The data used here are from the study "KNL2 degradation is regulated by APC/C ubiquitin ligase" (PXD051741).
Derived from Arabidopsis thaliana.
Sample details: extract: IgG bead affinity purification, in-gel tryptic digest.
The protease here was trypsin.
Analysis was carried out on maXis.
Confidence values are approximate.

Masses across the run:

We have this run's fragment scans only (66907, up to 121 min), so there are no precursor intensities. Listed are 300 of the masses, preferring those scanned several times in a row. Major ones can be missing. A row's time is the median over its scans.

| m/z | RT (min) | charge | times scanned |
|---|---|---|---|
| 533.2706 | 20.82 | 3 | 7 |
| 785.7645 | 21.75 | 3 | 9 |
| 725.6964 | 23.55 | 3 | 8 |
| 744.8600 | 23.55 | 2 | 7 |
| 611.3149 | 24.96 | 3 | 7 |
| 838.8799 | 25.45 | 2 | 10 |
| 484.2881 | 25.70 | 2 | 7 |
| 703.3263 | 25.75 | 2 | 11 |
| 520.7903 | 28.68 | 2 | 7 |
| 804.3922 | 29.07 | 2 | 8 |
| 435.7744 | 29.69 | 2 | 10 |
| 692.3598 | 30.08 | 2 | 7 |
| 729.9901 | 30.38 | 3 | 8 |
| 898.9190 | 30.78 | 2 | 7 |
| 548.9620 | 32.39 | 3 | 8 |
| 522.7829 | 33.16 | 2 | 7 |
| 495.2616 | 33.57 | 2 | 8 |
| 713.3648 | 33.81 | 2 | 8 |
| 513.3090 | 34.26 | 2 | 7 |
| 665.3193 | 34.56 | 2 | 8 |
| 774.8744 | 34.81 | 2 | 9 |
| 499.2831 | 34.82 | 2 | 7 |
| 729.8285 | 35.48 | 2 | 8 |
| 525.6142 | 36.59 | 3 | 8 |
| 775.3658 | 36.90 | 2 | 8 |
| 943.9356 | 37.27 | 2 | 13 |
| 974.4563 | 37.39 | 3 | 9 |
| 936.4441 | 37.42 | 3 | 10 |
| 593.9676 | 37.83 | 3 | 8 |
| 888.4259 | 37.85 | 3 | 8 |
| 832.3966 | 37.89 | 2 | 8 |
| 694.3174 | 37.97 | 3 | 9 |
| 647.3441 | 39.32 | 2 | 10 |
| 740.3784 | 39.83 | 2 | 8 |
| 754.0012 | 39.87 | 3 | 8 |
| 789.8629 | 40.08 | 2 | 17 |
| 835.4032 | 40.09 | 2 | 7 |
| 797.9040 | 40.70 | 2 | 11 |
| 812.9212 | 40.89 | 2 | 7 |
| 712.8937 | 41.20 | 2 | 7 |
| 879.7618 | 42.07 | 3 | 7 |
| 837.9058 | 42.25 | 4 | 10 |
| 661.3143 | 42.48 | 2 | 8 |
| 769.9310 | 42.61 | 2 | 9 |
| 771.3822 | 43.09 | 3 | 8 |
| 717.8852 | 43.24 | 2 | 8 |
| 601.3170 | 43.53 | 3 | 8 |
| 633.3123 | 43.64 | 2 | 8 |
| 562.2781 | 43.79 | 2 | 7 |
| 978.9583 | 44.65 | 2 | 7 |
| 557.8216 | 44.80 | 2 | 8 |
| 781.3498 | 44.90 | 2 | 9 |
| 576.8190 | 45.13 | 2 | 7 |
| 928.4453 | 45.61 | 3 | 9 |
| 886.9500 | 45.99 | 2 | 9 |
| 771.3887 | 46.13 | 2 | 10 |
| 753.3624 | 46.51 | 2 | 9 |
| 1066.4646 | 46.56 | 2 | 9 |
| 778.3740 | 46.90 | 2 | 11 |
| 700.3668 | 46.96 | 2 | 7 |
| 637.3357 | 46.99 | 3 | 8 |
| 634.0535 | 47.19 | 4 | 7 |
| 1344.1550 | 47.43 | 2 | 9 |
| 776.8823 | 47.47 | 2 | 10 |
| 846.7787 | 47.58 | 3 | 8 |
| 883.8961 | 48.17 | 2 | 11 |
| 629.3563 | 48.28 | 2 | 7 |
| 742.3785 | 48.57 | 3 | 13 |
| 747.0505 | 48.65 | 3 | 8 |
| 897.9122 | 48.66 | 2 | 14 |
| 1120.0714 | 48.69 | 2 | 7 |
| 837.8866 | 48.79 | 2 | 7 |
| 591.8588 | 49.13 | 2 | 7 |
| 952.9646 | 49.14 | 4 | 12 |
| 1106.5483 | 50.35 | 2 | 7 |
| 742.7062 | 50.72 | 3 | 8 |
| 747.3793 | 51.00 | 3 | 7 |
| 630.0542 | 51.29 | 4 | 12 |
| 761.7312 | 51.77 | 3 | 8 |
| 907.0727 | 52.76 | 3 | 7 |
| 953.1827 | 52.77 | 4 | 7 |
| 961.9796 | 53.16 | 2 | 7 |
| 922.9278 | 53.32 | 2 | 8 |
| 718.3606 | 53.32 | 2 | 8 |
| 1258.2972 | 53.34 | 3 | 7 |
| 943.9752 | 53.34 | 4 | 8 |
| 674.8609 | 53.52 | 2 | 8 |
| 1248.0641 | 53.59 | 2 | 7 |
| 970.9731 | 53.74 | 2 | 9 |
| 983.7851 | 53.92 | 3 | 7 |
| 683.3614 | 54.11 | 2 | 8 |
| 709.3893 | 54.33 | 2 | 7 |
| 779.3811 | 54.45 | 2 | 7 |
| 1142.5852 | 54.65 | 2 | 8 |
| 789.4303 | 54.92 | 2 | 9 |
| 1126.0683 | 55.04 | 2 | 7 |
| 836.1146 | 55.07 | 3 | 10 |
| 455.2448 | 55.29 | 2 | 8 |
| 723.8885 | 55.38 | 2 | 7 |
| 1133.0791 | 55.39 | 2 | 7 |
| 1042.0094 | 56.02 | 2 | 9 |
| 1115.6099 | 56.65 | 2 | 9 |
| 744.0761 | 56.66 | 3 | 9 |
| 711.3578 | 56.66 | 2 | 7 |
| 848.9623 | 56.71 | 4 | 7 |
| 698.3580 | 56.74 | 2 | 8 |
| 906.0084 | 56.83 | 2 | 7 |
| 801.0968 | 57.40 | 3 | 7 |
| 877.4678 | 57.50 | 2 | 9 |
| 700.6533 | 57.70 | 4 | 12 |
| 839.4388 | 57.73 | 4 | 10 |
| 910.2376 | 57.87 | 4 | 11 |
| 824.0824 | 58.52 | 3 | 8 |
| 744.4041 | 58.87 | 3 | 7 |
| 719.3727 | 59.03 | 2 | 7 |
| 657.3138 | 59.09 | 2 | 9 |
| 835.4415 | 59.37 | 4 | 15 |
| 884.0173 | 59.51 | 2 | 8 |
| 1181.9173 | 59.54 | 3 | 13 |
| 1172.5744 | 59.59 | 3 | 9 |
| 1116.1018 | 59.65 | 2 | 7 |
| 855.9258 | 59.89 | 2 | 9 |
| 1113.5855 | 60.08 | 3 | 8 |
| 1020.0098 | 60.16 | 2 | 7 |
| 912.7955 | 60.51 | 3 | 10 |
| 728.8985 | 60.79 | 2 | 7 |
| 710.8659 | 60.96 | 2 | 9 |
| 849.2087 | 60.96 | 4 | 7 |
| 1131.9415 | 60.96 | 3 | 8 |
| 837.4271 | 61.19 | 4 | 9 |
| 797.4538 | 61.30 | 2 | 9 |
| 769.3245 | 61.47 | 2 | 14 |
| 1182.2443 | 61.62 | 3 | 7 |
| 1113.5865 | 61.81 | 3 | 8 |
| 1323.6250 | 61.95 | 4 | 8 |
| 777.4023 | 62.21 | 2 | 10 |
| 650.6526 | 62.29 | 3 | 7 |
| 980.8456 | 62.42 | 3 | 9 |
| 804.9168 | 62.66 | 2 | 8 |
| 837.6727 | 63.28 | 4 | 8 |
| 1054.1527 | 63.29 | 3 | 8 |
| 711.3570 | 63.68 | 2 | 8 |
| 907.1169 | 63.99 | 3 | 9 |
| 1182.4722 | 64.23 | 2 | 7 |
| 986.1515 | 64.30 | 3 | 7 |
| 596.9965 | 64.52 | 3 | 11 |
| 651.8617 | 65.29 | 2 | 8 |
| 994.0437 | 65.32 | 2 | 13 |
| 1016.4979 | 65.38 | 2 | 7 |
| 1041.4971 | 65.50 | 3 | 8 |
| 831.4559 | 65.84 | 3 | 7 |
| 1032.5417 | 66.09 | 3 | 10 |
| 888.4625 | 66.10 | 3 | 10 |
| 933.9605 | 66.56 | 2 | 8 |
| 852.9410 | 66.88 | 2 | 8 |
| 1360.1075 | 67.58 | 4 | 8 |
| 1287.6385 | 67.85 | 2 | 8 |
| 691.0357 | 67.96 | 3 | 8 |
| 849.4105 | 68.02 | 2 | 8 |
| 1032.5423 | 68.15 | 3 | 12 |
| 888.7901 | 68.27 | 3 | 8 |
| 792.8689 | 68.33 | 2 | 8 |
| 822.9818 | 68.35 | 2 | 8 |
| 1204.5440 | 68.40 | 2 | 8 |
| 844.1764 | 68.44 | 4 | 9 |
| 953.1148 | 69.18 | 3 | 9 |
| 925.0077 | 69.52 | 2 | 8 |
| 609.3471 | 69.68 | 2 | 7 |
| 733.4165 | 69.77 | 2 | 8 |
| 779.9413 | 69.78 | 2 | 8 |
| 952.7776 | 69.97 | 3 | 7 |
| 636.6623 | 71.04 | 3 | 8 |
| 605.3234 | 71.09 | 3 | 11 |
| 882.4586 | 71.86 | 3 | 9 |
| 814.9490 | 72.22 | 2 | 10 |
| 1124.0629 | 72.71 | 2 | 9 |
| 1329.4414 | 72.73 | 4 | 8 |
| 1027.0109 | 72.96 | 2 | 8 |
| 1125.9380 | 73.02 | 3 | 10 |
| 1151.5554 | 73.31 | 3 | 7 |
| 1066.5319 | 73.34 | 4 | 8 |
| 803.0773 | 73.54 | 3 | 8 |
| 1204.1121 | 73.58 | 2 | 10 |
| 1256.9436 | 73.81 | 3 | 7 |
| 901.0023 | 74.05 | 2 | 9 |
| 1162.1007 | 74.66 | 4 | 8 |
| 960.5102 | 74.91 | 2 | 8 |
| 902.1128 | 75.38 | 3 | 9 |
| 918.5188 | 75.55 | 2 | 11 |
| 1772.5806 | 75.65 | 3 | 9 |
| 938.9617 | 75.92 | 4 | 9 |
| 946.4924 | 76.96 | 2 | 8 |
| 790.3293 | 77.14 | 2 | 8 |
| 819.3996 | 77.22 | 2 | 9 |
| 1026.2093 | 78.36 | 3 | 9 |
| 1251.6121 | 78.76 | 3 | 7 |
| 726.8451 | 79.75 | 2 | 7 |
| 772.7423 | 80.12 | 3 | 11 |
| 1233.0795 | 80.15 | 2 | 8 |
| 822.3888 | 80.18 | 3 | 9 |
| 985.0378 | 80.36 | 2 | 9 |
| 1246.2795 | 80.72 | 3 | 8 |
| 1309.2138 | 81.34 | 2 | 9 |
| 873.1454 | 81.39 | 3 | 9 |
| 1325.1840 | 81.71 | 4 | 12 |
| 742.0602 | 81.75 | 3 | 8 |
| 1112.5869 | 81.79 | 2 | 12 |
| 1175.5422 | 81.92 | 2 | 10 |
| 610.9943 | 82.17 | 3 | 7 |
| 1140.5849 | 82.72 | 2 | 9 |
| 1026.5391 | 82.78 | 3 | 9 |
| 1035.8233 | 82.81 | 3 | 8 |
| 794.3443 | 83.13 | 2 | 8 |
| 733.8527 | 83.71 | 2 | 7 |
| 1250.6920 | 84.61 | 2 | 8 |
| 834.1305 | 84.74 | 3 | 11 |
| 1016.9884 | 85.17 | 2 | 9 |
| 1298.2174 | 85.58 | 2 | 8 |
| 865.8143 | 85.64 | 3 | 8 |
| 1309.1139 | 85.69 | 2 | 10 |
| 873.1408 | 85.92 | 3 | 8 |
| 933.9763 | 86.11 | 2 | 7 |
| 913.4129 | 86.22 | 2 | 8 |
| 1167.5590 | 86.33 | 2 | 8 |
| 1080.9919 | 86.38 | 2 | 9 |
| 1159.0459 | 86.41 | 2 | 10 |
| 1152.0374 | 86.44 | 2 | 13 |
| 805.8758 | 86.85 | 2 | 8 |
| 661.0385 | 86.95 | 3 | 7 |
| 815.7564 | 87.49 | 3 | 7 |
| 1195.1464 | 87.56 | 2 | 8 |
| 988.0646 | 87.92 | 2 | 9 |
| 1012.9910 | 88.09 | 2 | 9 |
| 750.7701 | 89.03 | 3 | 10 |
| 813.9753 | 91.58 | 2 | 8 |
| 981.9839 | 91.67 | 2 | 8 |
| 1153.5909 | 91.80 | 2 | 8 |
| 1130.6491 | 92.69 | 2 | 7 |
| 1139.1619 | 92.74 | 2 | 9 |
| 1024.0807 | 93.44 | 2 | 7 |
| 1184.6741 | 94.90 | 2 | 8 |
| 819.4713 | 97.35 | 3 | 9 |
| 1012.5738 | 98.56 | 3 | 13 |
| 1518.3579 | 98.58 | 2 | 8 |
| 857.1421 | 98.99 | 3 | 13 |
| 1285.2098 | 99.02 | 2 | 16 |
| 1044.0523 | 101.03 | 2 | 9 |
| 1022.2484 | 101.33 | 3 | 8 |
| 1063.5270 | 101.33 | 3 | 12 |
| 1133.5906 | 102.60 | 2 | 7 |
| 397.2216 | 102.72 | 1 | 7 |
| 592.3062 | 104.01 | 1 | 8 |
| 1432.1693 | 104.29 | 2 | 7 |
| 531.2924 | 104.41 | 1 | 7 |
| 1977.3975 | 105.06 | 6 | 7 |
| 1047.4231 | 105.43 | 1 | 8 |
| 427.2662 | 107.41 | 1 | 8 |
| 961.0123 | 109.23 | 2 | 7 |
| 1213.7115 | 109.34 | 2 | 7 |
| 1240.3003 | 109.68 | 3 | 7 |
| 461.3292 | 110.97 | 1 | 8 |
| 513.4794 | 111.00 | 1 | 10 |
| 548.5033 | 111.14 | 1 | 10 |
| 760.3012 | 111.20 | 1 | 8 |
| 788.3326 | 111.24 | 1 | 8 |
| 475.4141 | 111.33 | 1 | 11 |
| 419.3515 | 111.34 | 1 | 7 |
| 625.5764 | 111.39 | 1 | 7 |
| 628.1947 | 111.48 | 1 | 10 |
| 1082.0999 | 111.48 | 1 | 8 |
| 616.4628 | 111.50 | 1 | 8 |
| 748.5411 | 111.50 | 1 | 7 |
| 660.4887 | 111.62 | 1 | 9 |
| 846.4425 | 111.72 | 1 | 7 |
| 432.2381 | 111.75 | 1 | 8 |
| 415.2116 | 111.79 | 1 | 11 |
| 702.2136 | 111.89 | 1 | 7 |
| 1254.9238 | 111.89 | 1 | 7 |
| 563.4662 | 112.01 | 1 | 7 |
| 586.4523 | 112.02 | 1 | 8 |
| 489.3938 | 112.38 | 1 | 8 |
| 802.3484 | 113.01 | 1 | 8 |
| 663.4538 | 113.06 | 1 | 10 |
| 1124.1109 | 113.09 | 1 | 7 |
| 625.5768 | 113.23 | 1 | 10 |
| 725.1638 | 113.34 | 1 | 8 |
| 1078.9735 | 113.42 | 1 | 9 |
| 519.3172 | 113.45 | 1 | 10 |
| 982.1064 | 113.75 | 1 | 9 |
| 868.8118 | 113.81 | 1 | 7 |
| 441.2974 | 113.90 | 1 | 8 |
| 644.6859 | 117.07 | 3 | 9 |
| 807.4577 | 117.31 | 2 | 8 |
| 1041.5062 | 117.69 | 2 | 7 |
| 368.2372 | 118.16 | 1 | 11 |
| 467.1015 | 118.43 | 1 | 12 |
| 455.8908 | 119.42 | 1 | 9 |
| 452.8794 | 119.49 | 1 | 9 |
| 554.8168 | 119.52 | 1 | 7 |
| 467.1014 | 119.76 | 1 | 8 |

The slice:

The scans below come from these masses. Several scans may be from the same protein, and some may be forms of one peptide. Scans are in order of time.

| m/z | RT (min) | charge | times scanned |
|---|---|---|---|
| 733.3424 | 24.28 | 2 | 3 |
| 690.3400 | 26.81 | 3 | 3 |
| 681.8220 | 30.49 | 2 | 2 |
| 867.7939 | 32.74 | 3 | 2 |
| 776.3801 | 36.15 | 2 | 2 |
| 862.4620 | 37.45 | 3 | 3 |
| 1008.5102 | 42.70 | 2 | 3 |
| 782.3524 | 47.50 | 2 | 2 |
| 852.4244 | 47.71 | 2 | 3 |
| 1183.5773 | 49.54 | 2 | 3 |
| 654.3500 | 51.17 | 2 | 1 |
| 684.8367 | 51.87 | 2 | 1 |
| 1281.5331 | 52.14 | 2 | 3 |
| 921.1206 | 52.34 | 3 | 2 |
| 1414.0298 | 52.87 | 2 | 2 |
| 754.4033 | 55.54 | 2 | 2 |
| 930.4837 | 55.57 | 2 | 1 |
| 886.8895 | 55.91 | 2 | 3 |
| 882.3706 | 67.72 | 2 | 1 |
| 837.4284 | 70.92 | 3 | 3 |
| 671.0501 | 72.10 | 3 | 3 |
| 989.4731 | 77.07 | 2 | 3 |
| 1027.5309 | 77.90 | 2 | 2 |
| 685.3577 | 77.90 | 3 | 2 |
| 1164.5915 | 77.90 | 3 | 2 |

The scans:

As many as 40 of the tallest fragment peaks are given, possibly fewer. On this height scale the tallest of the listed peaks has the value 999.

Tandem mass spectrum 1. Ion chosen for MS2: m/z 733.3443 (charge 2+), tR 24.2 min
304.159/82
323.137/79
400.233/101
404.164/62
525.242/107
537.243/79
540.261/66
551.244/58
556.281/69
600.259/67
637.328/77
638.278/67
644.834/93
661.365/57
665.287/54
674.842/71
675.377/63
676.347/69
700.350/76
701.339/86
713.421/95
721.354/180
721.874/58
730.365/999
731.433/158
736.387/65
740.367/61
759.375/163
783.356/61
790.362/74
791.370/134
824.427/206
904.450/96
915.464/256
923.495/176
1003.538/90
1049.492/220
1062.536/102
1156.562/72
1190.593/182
Proposed peptide: M[+15.9949]QQFGVSGTNPQR
Chance of being right: 90%
From: Mediator of RNA polymerase II transcription subunit 8 (MED8, Q4V3C1)
Ion assignments: 400.233 y3, 759.375 y7, 915.464 y9, 1062.536 y10, 1190.593 y11, 404.164 b3

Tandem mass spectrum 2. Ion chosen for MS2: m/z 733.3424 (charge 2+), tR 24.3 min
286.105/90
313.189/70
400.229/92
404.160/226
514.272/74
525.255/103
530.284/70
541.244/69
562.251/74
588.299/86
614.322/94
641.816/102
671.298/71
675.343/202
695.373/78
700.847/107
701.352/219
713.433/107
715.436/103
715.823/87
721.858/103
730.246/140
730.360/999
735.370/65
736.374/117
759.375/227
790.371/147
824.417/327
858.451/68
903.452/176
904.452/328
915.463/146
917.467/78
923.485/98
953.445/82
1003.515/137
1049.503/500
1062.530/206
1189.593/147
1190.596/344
Same precursor as scan 1 and at about the same time. Shared peaks include scan 1's b3, y3, y7, y9, y10 and y11.
Proposed peptide: M[+15.9949]QQFGVSGTNPQR
Chance of being right: 90%
From: Mediator of RNA polymerase II transcription subunit 8 (MED8, Q4V3C1)
Ion assignments: 400.229 y3, 514.272 y4, 759.375 y7, 915.463 y9, 1062.530 y10, 1190.596 y11, 404.160 b3, 701.352 precursor-64^2

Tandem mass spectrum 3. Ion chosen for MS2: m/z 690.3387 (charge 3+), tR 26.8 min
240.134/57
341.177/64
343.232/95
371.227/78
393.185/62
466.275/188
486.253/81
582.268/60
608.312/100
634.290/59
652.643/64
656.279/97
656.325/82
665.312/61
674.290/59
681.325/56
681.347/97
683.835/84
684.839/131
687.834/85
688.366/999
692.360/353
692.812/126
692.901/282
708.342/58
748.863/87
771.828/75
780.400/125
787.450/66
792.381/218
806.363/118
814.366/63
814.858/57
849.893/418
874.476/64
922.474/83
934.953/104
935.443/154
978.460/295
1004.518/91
Proposed peptide: ISGLDSQTYQTGHGSAPPPR
Chance of being right: 90%
From: Vacuolar protein sorting-associated protein 9A (VPS9A, Q9LT31)
Ion assignments: 466.275 y4, 684.839 y13^2, 748.863 y14^2, 792.381 y15^2, 849.893 y16^2, 934.953 y18^2, 978.460 y19^2, 652.643 y19^3, 371.227 b4, 486.253 b5, 240.134 b3-18, 343.232 a4

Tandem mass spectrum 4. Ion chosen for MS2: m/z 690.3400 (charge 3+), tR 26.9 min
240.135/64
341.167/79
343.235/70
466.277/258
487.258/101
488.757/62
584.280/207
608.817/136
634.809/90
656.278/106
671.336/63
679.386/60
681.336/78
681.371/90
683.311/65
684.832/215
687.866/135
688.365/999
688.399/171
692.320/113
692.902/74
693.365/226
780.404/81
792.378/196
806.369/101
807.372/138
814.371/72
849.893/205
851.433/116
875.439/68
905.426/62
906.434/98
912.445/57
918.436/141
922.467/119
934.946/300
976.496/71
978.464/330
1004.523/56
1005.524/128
The same precursor as scan 3 and at about the same time. The peaks in common include scan 3's y4, y13^2, y15^2, y16^2, y18^2 and y19^2.
Proposed peptide: ISGLDSQTYQTGHGSAPPPR
Chance of being right: 99%
From: Vacuolar protein sorting-associated protein 9A (VPS9A, Q9LT31)
Ion assignments: 466.277 y4, 681.371 y7, 875.439 y9, 976.496 y10, 488.757 y10^2, 684.832 y13^2, 792.378 y15^2, 849.893 y16^2, 906.434 y17^2, 934.946 y18^2, 978.464 y19^2, 240.135 b3-18

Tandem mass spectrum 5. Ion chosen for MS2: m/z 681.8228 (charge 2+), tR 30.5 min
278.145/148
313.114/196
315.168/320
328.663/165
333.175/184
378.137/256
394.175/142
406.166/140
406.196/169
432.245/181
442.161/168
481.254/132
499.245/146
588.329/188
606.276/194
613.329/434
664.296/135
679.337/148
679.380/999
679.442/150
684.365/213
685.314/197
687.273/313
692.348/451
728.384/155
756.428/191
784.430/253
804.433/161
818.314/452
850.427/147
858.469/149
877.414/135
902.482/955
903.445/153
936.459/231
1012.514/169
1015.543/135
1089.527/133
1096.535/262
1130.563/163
Proposed peptide: HEEYGAMLVEGK
Chance of being right: 99%
From: Vacuolar protein sorting-associated protein 9A (VPS9A, Q9LT31)
Ion assignments: 333.175 y3, 432.245 y4, 804.433 y8, 1096.535 y10, 687.273 b6, 818.314 b7, 315.168 y3-18, 378.137 b3-18

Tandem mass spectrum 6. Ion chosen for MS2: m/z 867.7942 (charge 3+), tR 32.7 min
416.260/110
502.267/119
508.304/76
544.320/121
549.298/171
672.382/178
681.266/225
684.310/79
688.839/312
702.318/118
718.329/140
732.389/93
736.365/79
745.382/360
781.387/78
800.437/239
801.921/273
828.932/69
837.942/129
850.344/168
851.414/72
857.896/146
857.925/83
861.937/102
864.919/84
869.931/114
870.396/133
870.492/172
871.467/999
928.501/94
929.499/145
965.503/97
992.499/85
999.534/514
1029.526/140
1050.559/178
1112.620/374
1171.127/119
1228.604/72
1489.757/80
Proposed peptide: LM[+15.9949]QLPQHQQQQLLAQQQQQLR
Chance of being right: 99%
From: Mediator of RNA polymerase II transcription subunit 8 (MED8, Q4V3C1)
Ion assignments: 416.260 y3, 544.320 y4, 672.382 y5, 800.437 y6, 928.501 y7, 999.534 y8, 1112.620 y9, 1050.559 y17^2, 1171.127 y19^2, 502.267 b4, 992.499 b8, 688.839 b11^2, 1489.757 b12, 745.382 b12^2, 801.921 b13^2, 965.503 b16^2, 1029.526 b17^2, 929.499 y15-17^2, 828.932 b14-17^2

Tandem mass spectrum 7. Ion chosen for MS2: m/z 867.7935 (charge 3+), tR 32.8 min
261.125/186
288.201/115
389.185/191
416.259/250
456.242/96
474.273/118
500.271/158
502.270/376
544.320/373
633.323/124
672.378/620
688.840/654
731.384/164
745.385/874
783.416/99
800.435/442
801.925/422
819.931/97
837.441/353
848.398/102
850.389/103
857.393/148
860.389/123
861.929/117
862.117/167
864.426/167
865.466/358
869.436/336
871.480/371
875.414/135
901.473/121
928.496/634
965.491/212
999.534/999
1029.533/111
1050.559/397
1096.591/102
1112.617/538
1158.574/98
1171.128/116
The same precursor as scan 6 and at about the same time. The peaks in common include that scan's y4, y5, y6, y7, y8, y9, y17^2 and y19^2.
Proposed peptide: LM[+15.9949]QLPQHQQQQLLAQQQQQLR
Chance of being right: 99%
From: Mediator of RNA polymerase II transcription subunit 8 (MED8, Q4V3C1)
Ion assignments: 288.201 y2, 416.259 y3, 544.320 y4, 672.378 y5, 800.435 y6, 928.496 y7, 999.534 y8, 500.271 y8^2, 1112.617 y9, 1050.559 y17^2, 1171.128 y19^2, 261.125 b2, 389.185 b3, 502.270 b4, 688.840 b11^2, 745.385 b12^2, 801.925 b13^2, 837.441 b14^2, 901.473 b15^2, 965.491 b16^2, 1029.533 b17^2, 783.416 y6-17, 456.242 y7-17^2, 474.273 a4, 862.117 precursor-17^3

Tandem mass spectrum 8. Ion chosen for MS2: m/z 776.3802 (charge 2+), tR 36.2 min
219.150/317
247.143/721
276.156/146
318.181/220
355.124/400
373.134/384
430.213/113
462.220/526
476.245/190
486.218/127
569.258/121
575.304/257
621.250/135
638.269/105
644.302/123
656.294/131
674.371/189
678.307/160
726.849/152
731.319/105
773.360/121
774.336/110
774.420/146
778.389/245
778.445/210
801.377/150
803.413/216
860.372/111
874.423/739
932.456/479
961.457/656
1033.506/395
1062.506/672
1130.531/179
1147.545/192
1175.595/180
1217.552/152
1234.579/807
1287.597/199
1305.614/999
Proposed peptide: VFASNTEEVIADEK
Chance of being right: 99%
From: Vacuolar protein sorting-associated protein 9A (VPS9A, Q9LT31)
Ion assignments: 276.156 y2, 462.220 y4, 575.304 y5, 674.371 y6, 803.413 y7, 932.456 y8, 1033.506 y9, 1147.545 y10, 1234.579 y11, 1305.614 y12, 726.849 y13^2, 247.143 b2, 318.181 b3, 1130.531 y10-17, 1217.552 y11-17, 1287.597 y12-18, 644.302 y12-18^2, 860.372 b8-18, 219.150 a2

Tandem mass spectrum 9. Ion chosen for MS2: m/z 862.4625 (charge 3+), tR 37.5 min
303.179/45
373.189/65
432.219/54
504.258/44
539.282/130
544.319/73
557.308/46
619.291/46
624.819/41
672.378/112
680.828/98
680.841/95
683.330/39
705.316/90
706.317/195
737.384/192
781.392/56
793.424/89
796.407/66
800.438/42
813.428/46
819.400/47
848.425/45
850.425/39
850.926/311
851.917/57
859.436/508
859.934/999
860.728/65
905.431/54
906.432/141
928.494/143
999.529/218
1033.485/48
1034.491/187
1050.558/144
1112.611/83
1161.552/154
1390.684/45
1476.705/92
Compared with scan 7, this peptide measures about 15.99 Da lighter. Shared peaks include that scan's y4, y5, y6, y7, y8, y9 and y17^2. Moved by the same mass, divided by the ion's charge: that scan's b3 to 373.189, b11^2 to 680.841, b12^2 to 737.384.
Proposed peptide: LMQLPQHQQQQLLAQQQQQLR
Chance of being right: 90%
From: Mediator of RNA polymerase II transcription subunit 8 (MED8, Q4V3C1)
Ion assignments: 544.319 y4, 672.378 y5, 800.438 y6, 928.494 y7, 999.529 y8, 1112.611 y9, 1050.558 y17^2, 373.189 b3, 680.841 b11^2, 737.384 b12^2, 619.291 internal-PQHQQ

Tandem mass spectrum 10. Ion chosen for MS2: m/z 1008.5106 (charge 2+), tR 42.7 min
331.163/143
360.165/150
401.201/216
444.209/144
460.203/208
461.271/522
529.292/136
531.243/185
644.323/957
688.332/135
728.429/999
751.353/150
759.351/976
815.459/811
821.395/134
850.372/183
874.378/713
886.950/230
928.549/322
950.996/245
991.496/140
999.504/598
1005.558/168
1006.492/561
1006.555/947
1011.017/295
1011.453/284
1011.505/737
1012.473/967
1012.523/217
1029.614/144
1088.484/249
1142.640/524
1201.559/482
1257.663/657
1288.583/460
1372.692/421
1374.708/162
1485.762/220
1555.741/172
Proposed peptide: DKSEAIDNDVISPAVGSGIK selected as M+1
Chance of being right: 90%
From: Kinetochore-associated protein KNL-2 homolog (KNL2, F4KCE9)
Ion assignments: 461.271 y5, 728.429 y8, 815.459 y9, 928.549 y10, 1142.640 y12, 331.163 b3, 460.203 b4, 531.243 b5, 644.323 b6, 759.351 b7, 999.504 precursor-17^2, 401.201 internal-SEAI

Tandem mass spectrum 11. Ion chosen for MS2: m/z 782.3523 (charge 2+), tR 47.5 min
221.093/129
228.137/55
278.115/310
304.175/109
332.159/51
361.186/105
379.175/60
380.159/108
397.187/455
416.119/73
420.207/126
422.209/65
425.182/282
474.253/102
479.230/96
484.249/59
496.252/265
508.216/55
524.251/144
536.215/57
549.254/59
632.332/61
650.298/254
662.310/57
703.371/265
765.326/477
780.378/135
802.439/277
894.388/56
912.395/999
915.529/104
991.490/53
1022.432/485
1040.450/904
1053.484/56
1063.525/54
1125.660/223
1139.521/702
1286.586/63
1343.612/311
Proposed peptide: GYGFVQFDTEDSAK
Chance of being right: 99%
From: Polyadenylate-binding protein 4 (PAB4, O22173)
Ion assignments: 420.207 y4, 549.254 y5, 650.298 y6, 765.326 y7, 912.395 y8, 1040.450 y9, 1139.521 y10, 1286.586 y11, 1343.612 y12, 221.093 b2, 278.115 b3, 425.182 b4, 524.251 b5, 894.388 y8-18, 1022.432 y9-18, 397.187 a4, 496.252 a5, 228.137 internal-VQ

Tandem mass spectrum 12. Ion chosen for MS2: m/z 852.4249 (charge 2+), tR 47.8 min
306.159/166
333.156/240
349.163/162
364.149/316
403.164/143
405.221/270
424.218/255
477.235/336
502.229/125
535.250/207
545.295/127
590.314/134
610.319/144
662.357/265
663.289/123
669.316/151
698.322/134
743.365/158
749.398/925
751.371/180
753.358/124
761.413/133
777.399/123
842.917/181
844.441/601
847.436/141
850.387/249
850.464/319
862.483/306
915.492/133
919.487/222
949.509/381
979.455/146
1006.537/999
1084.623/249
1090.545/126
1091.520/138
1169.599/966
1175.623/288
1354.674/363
Proposed peptide: TTFGQYGSISSAVVMR
Chance of being right: 99%
From: Polyadenylate-binding protein 4 (PAB4, O22173)
Ion assignments: 306.159 y2, 405.221 y3, 662.357 y6, 749.398 y7, 862.483 y8, 949.509 y9, 1006.537 y10, 1169.599 y11, 1354.674 y13, 751.371 y14^2, 535.250 b5, 698.322 b6, 333.156 internal-FGQ

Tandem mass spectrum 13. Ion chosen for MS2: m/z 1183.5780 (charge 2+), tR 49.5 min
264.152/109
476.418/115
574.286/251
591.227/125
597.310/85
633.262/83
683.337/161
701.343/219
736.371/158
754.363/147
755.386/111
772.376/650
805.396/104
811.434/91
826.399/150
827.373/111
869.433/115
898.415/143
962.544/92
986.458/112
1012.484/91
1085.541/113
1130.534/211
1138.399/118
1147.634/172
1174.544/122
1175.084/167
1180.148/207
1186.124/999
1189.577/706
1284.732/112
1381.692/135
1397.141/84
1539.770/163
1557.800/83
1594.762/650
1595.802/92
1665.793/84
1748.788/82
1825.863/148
Proposed peptide: GLGDGTSLAPSSSPLQASSGFNTSK
Chance of being right: 90%
From: Vacuolar protein sorting-associated protein 9A (VPS9A, Q9LT31)
Ion assignments: 827.373 y8, 898.415 y9, 1594.762 y16, 1665.793 y17, 1012.484 y21^2, 701.343 b8, 772.376 b9, 869.433 b10, 1130.534 b13, 1539.770 b17, 683.337 b8-18, 754.363 b9-18, 1174.544 precursor-18^2, 1175.084 precursor-17^2

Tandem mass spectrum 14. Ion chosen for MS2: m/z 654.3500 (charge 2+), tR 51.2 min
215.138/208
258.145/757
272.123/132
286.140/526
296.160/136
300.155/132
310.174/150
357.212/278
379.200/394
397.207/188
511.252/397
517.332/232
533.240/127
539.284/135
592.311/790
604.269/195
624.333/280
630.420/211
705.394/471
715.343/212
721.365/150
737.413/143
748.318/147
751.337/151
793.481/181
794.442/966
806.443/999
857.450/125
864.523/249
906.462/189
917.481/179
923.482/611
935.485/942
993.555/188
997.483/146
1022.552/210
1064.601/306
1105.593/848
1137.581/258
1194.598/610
Proposed peptide: IGDVEGLLNSYK
Chance of being right: 90%
From: Vacuolar protein sorting-associated protein 9A (VPS9A, Q9LT31)
Ion assignments: 310.174 y2, 397.207 y3, 511.252 y4, 624.333 y5, 737.413 y6, 794.442 y7, 923.482 y8, 1022.552 y9, 1137.581 y10, 1194.598 y11, 286.140 b3, 379.200 y3-18, 906.462 y8-17, 258.145 a3, 272.123 internal-GDV, 300.155 internal-EGL

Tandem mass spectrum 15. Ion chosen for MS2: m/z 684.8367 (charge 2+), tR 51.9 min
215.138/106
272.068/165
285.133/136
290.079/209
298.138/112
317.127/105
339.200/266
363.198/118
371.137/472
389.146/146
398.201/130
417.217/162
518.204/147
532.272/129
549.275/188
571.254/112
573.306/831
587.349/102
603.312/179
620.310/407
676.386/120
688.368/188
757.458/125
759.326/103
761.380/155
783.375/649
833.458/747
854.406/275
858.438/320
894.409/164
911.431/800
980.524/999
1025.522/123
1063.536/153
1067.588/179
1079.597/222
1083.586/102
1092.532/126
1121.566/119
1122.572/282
Proposed peptide: EC[+57.0215]VFFLGVNQR
Chance of being right: 85%
Close rivals: anything else (prob. 15%)
Ion assignments: 417.217 y3, 573.306 y5, 833.458 y7, 980.524 y8, 1079.597 y9, 620.310 y10^2, 290.079 b2, 389.146 b3, 272.068 b2-18, 371.137 b3-18, 518.204 b4-18

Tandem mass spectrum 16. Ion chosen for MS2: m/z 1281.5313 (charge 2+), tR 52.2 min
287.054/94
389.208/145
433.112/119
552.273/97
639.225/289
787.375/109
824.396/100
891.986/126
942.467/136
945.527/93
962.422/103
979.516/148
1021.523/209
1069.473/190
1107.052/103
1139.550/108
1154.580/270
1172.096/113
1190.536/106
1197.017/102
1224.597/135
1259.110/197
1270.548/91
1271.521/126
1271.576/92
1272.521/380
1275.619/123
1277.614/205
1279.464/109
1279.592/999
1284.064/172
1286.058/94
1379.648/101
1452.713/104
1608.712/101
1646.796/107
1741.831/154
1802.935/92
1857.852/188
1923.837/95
Proposed peptide: SDSGEYPAFEDSYGDGVYAYQGGK
Chance of being right: 60%
Close rivals: anything else (prob. 40%)
From: Protein FREE1 (FREE1, Q9ASS2), if the peptide is right
Ion assignments: 552.273 y5, 942.467 y9, 1923.837 y18, 962.422 y18^2, 639.225 b6, 1272.521 precursor-18^2

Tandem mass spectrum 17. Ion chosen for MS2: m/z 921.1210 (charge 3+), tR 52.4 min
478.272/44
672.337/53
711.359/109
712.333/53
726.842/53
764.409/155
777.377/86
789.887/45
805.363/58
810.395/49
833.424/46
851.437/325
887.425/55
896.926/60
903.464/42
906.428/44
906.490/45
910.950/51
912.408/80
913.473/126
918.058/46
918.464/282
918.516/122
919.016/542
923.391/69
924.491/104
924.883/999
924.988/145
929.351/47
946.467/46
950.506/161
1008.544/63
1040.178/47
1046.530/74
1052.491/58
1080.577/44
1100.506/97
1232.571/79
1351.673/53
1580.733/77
Proposed peptide: IALPGQSNNINNQGMMQVSGTQFVGR
Chance of being right: 60%
Close rivals: anything else (prob. 40%)
From: Mediator of RNA polymerase II transcription subunit 8 (MED8, Q4V3C1), if the peptide is right
Ion assignments: 478.272 y4, 764.409 y7, 851.437 y8, 950.506 y9, 1232.571 y23^2, 1008.544 b10, 833.424 y8-18

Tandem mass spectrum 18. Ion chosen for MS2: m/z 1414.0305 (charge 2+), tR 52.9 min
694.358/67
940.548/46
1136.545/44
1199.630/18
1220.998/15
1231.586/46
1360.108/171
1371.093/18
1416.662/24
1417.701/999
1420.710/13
Proposed peptide: no peptide assigned

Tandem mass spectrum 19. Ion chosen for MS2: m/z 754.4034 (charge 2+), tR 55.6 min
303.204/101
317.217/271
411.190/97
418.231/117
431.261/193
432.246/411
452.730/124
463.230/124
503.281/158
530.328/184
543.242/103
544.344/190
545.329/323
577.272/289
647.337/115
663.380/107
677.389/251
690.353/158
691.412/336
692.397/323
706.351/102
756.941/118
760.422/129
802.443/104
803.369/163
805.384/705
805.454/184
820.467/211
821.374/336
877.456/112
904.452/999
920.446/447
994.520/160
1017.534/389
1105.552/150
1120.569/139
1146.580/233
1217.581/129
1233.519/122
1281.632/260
Proposed peptide: ILSAESFISNIDAK
Chance of being right: 90%
From: Vacuolar protein sorting-associated protein 9A (VPS9A, Q9LT31)
Ion assignments: 647.337 y6, 760.422 y7, 994.520 y9, 1281.632 y12, 1105.552 y10-18

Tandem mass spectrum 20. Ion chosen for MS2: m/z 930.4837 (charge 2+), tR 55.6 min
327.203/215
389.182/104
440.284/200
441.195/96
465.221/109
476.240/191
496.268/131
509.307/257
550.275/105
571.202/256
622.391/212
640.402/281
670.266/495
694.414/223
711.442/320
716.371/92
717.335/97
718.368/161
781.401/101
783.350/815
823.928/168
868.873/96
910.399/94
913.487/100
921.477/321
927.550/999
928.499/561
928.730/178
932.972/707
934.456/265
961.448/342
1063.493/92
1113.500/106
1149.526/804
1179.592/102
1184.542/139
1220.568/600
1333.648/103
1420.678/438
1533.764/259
Proposed peptide: NVLLSLASTQDELEEAK
Chance of being right: 99%
From: Pentatricopeptide repeat-containing protein At3g59040 (At3g59040, Q9LYT2)
Ion assignments: 476.240 y4, 718.368 y6, 961.448 y8, 1149.526 y10, 1220.568 y11, 1333.648 y12, 1420.678 y13, 1533.764 y14, 823.928 y15^2, 327.203 b3, 440.284 b4, 640.402 b6, 711.442 b7, 509.307 b5-18, 622.391 b6-18, 694.414 b7-17, 921.477 precursor-18^2

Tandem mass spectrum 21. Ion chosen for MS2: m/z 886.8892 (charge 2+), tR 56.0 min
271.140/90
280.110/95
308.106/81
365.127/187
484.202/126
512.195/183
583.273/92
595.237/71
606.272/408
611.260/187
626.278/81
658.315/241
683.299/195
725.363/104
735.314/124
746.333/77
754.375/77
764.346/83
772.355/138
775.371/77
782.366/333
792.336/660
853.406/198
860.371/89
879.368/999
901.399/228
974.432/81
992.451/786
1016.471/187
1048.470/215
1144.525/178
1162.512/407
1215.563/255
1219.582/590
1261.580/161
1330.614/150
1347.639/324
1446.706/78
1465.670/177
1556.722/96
Proposed peptide: C[+57.0215]FGFVNFENPEDAAR
Chance of being right: 99%
From: Polyadenylate-binding protein 4 (PAB4, O22173)
Ion assignments: 658.315 y6, 772.355 y7, 901.399 y8, 1048.470 y9, 1162.512 y10, 1261.580 y11, 1465.670 y13, 308.106 b2, 365.127 b3, 512.195 b4, 611.260 b5, 280.110 a2, 484.202 a4, 583.273 a5
Further peaks fit a co-eluting peptide: GVNPDEAVAYGAAVQGGILSGEGGDETK (3+, m/z 887.76): 271.140 b3, 606.272 y6, 683.299 b7, 735.314 y7, 782.366 b8, 792.336 y8, 853.406 b9, 879.368 y9, 992.451 y10, 1016.471 b10, 1144.525 b12, 1215.563 b13, 1219.582 y13, 1347.639 y14, 1446.706 y15

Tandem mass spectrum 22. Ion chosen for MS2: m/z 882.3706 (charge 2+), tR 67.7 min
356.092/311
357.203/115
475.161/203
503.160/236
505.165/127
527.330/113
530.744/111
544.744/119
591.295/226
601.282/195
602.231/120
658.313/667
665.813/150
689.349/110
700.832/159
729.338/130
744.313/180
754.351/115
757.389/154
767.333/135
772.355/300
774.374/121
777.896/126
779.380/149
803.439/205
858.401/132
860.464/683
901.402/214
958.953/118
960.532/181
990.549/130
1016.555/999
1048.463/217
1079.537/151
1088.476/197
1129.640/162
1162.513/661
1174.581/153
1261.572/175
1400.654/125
Relative to scan 21, this peptide measures about 9.04 Da lighter. Shared peaks include that scan's y6, y7, y8, y9, y10 and y11. Shifted by that mass: scan 21's b3 to 356.092, b4 to 503.160, b5 to 602.231.
Proposed peptide: C[+47.9847]FGFVNFENPEDAAR
Chance of being right: 85%
Close rivals: anything else (prob. 15%)
From: Polyadenylate-binding protein 4 (PAB4, O22173)
Ion assignments: 658.313 y6, 772.355 y7, 901.402 y8, 1048.463 y9, 1162.513 y10, 1261.572 y11, 356.092 b3, 503.160 b4, 602.231 b5, 754.351 y7-18, 475.161 a4

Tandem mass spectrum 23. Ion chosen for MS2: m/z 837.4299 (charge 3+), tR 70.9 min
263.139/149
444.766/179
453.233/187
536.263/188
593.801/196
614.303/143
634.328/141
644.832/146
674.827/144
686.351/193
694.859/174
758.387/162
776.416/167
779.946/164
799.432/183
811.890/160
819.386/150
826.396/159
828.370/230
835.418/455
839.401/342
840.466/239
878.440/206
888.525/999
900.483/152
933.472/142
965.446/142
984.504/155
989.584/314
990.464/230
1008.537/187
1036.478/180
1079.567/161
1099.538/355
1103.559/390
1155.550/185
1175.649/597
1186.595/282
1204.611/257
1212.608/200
Proposed peptide: YSQHFVDLLTMGETPVQYLLR
Chance of being right: 90%
From: ABC transporter F family member 4 (ABCF4, Q9M1H3)
Ion assignments: 888.525 y7, 444.766 y7^2, 989.584 y8, 1175.649 y10, 990.464 b8, 1103.559 b9, 1204.611 b10, 811.890 b14^2, 644.832 y11-18^2, 1186.595 b10-18, 593.801 b10-18^2, 965.446 b17-17^2

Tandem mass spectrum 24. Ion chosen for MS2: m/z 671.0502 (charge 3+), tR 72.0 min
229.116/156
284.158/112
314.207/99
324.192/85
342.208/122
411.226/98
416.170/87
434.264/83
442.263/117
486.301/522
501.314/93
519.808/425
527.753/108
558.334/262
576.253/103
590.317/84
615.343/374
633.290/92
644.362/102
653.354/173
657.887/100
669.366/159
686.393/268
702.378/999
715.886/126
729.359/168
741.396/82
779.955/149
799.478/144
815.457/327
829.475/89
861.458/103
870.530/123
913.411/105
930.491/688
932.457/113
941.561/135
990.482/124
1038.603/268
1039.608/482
Proposed peptide: TSIMSAVGLLPAALQGINVR
Chance of being right: 90%
From: Glucose-6-phosphate isomerase 1, chloroplastic (PGI1, Q8H103)
Ion assignments: 501.314 y4, 558.334 y5, 686.393 y6, 799.478 y7, 870.530 y8, 941.561 y9, 1038.603 y10, 519.808 y10^2, 669.366 y6-17, 284.158 b3-18, 729.359 b8-18

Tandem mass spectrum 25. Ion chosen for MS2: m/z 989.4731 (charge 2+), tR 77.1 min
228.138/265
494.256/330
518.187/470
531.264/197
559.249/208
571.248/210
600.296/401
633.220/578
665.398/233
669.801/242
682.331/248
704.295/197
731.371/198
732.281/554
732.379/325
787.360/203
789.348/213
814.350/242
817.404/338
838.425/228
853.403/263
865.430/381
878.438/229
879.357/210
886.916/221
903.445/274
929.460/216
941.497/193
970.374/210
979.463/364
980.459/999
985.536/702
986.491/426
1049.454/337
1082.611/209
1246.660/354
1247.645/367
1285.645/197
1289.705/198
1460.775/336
Proposed peptide: [+42.0106]-MENTDVFLGLHDFLER
Chance of being right: 90%
From: Vacuolar protein sorting-associated protein 9A (VPS9A, Q9LT31)
Ion assignments: 986.491 y8, 1246.660 y10, 1460.775 y12, 838.425 y14^2, 518.187 b4, 633.220 b5, 732.281 b6, 879.357 b7, 1049.454 b9, 704.295 a6, 980.459 precursor-18^2

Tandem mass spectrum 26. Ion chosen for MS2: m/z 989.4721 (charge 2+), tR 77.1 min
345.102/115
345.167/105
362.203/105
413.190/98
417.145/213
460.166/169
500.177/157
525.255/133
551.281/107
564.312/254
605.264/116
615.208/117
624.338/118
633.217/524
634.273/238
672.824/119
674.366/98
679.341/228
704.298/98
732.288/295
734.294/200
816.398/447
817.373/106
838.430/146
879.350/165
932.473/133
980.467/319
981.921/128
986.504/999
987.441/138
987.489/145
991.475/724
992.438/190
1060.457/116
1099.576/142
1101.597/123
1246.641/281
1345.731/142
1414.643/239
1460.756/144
Same precursor as scan 25 and at about the same time. Recurring here: scan 25's b5, b6, b7, y8, y10, y12 and y14^2.
Proposed peptide: [+42.0106]-MENTDVFLGLHDFLER
Chance of being right: 99%
From: Vacuolar protein sorting-associated protein 9A (VPS9A, Q9LT31)
Ion assignments: 564.312 y4, 679.341 y5, 816.398 y6, 986.504 y8, 1099.576 y9, 1246.641 y10, 1345.731 y11, 1460.756 y12, 838.430 y14^2, 417.145 b3, 633.217 b5, 732.288 b6, 879.350 b7, 992.438 b8, 1414.643 b12, 500.177 b4-18, 615.208 b5-18, 980.467 precursor-18^2, 460.166 internal-ENTD

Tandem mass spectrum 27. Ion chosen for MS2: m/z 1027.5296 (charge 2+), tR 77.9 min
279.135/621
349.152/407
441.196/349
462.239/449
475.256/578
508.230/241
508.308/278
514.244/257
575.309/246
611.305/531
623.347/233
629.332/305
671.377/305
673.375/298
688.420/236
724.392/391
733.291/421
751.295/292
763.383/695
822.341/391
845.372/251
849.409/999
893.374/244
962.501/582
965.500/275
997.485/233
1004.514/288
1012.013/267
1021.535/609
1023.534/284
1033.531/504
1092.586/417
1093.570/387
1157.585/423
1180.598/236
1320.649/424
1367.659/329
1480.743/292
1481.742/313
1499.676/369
Proposed peptide: AYNILLDAFAISGMVEQAK
Chance of being right: 90%
From: Pentatricopeptide repeat-containing protein At3g59040 (At3g59040, Q9LYT2)
Ion assignments: 475.256 y4, 849.409 y8, 962.501 y9, 1033.531 y10, 1180.598 y11, 349.152 b3, 462.239 b4, 575.309 b5, 1021.535 b9, 1092.586 b10, 1480.743 b14, 671.377 b6-17, 1004.514 b9-17, 1481.742 b14 iso1

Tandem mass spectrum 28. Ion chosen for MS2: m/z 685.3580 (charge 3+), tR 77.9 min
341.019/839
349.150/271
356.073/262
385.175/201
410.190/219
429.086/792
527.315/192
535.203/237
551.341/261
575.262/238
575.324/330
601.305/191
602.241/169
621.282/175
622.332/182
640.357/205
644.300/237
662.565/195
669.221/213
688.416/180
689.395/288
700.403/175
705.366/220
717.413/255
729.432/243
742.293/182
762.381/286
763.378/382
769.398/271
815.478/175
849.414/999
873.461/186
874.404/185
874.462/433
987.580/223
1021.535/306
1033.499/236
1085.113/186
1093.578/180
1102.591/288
Same neutral mass as scan 27, at another charge and at about the same time. The peaks in common include scan 27's b3, b9 and y8.
Proposed peptide: AYNILLDAFAISGMVEQAK
Chance of being right: 90%
From: Pentatricopeptide repeat-containing protein At3g59040 (At3g59040, Q9LYT2)
Ion assignments: 705.366 y6, 762.381 y7, 849.414 y8, 349.150 b3, 575.324 b5, 688.416 b6, 874.462 b8, 1021.535 b9

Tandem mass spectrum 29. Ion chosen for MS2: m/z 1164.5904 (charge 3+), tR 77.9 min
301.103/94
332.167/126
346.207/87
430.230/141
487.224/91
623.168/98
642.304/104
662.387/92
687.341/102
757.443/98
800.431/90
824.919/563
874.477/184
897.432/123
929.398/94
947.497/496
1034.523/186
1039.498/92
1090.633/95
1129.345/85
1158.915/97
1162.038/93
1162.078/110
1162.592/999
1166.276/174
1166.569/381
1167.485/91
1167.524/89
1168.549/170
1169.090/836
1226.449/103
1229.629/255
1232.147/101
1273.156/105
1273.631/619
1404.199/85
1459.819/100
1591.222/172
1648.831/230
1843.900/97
Proposed peptide: MSLVQQFISPENLDIQPTFQNESSWLLAQK
Chance of being right: 60%
Close rivals: anything else (prob. 40%)
From: Vacuolar protein sorting-associated protein 9A (VPS9A, Q9LT31), if the peptide is right
Ion assignments: 346.207 y3, 1648.831 y14, 824.919 y14^2, 1229.629 y21^2, 1273.156 y22^2, 332.167 b3, 687.341 b6, 947.497 b8, 1034.523 b9, 1843.900 b16, 1158.915 precursor-17^3

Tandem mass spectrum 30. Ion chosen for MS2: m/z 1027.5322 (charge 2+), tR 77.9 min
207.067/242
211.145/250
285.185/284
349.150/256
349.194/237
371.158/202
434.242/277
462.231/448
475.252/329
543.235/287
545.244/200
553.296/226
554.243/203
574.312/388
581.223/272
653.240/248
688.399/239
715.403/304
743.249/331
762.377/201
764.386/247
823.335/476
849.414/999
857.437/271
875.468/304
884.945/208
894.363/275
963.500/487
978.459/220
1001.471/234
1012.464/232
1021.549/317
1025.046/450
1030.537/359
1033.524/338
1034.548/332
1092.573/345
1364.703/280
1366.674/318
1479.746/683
The same neutral mass as scan 28, in a different charge state and at about the same time. The peaks in common include that scan's b3, b9, y7 and y8.
Proposed peptide: AYNILLDAFAISGMVEQAK
Chance of being right: 99%
From: Pentatricopeptide repeat-containing protein At3g59040 (At3g59040, Q9LYT2)
Ion assignments: 475.252 y4, 574.312 y5, 762.377 y7, 849.414 y8, 1033.524 y10, 1366.674 y13, 1479.746 y14, 349.150 b3, 462.231 b4, 688.399 b6, 1021.549 b9, 1092.573 b10, 857.437 b8-17, 434.242 a4

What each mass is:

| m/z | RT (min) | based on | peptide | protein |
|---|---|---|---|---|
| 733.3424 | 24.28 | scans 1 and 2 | M[+15.9949]QQFGVSGTNPQR | MED8 |
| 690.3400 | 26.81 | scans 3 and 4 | ISGLDSQTYQTGHGSAPPPR | VPS9A |
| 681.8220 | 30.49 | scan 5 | HEEYGAMLVEGK | VPS9A |
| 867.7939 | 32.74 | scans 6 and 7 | LM[+15.9949]QLPQHQQQQLLAQQQQQLR | MED8 |
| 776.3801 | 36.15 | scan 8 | VFASNTEEVIADEK | VPS9A |
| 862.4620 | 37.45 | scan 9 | LMQLPQHQQQQLLAQQQQQLR | MED8 |
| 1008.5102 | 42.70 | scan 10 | DKSEAIDNDVISPAVGSGIK selected as M+1 | KNL2 |
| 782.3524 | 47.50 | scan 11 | GYGFVQFDTEDSAK | PAB4 |
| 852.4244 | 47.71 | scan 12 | TTFGQYGSISSAVVMR | PAB4 |
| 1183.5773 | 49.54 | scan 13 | GLGDGTSLAPSSSPLQASSGFNTSK | VPS9A |
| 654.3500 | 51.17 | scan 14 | IGDVEGLLNSYK | VPS9A |
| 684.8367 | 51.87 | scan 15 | EC[+57.0215]VFFLGVNQR | - |
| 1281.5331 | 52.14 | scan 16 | SDSGEYPAFEDSYGDGVYAYQGGK (uncertain) | FREE1, if the peptide is right |
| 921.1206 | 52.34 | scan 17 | IALPGQSNNINNQGMMQVSGTQFVGR (uncertain) | MED8, if the peptide is right |
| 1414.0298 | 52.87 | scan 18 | unassigned | - |
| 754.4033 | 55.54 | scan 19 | ILSAESFISNIDAK | VPS9A |
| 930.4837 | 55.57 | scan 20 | NVLLSLASTQDELEEAK | At3g59040 |
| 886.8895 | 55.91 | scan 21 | C[+57.0215]FGFVNFENPEDAAR | PAB4 |
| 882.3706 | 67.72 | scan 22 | C[+47.9847]FGFVNFENPEDAAR | PAB4 |
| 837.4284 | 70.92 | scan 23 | YSQHFVDLLTMGETPVQYLLR | ABCF4 |
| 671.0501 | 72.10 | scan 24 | TSIMSAVGLLPAALQGINVR | PGI1 |
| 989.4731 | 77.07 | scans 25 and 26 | [+42.0106]-MENTDVFLGLHDFLER | VPS9A |
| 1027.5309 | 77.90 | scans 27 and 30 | AYNILLDAFAISGMVEQAK | At3g59040 |
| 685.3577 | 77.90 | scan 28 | AYNILLDAFAISGMVEQAK | At3g59040 |
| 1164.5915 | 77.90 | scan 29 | MSLVQQFISPENLDIQPTFQNESSWLLAQK (uncertain) | VPS9A, if the peptide is right |

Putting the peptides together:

- Scans 1, 2, 6, 7 and 9: 2 peptides of Mediator of RNA polymerase II transcription subunit 8 (MED8, Q4V3C1). These scans cover residues 312-332 and 445-457 of its 524 residues. Scan 17 may belong here too.
- Scans 3, 4, 5, 8, 13, 14, 19, 25 and 26: 7 peptides of Vacuolar protein sorting-associated protein 9A (VPS9A, Q9LT31). These scans cover residues 1-16, 94-107, 230-243, 263-282, 366-377, 389-413 and 457-468 of its 520 residues. Scan 29 may belong here too.
- Scans 11, 12, 21 and 22: 3 peptides of Polyadenylate-binding protein 4 (PAB4, O22173). These scans cover residues 175-188, 243-258 and 266-280 of its 662 residues.
- Scans 20, 27, 28 and 30: 2 peptides of Pentatricopeptide repeat-containing protein At3g59040 (At3g59040, Q9LYT2). These scans cover residues 351-369 and 493-509 of its 583 residues.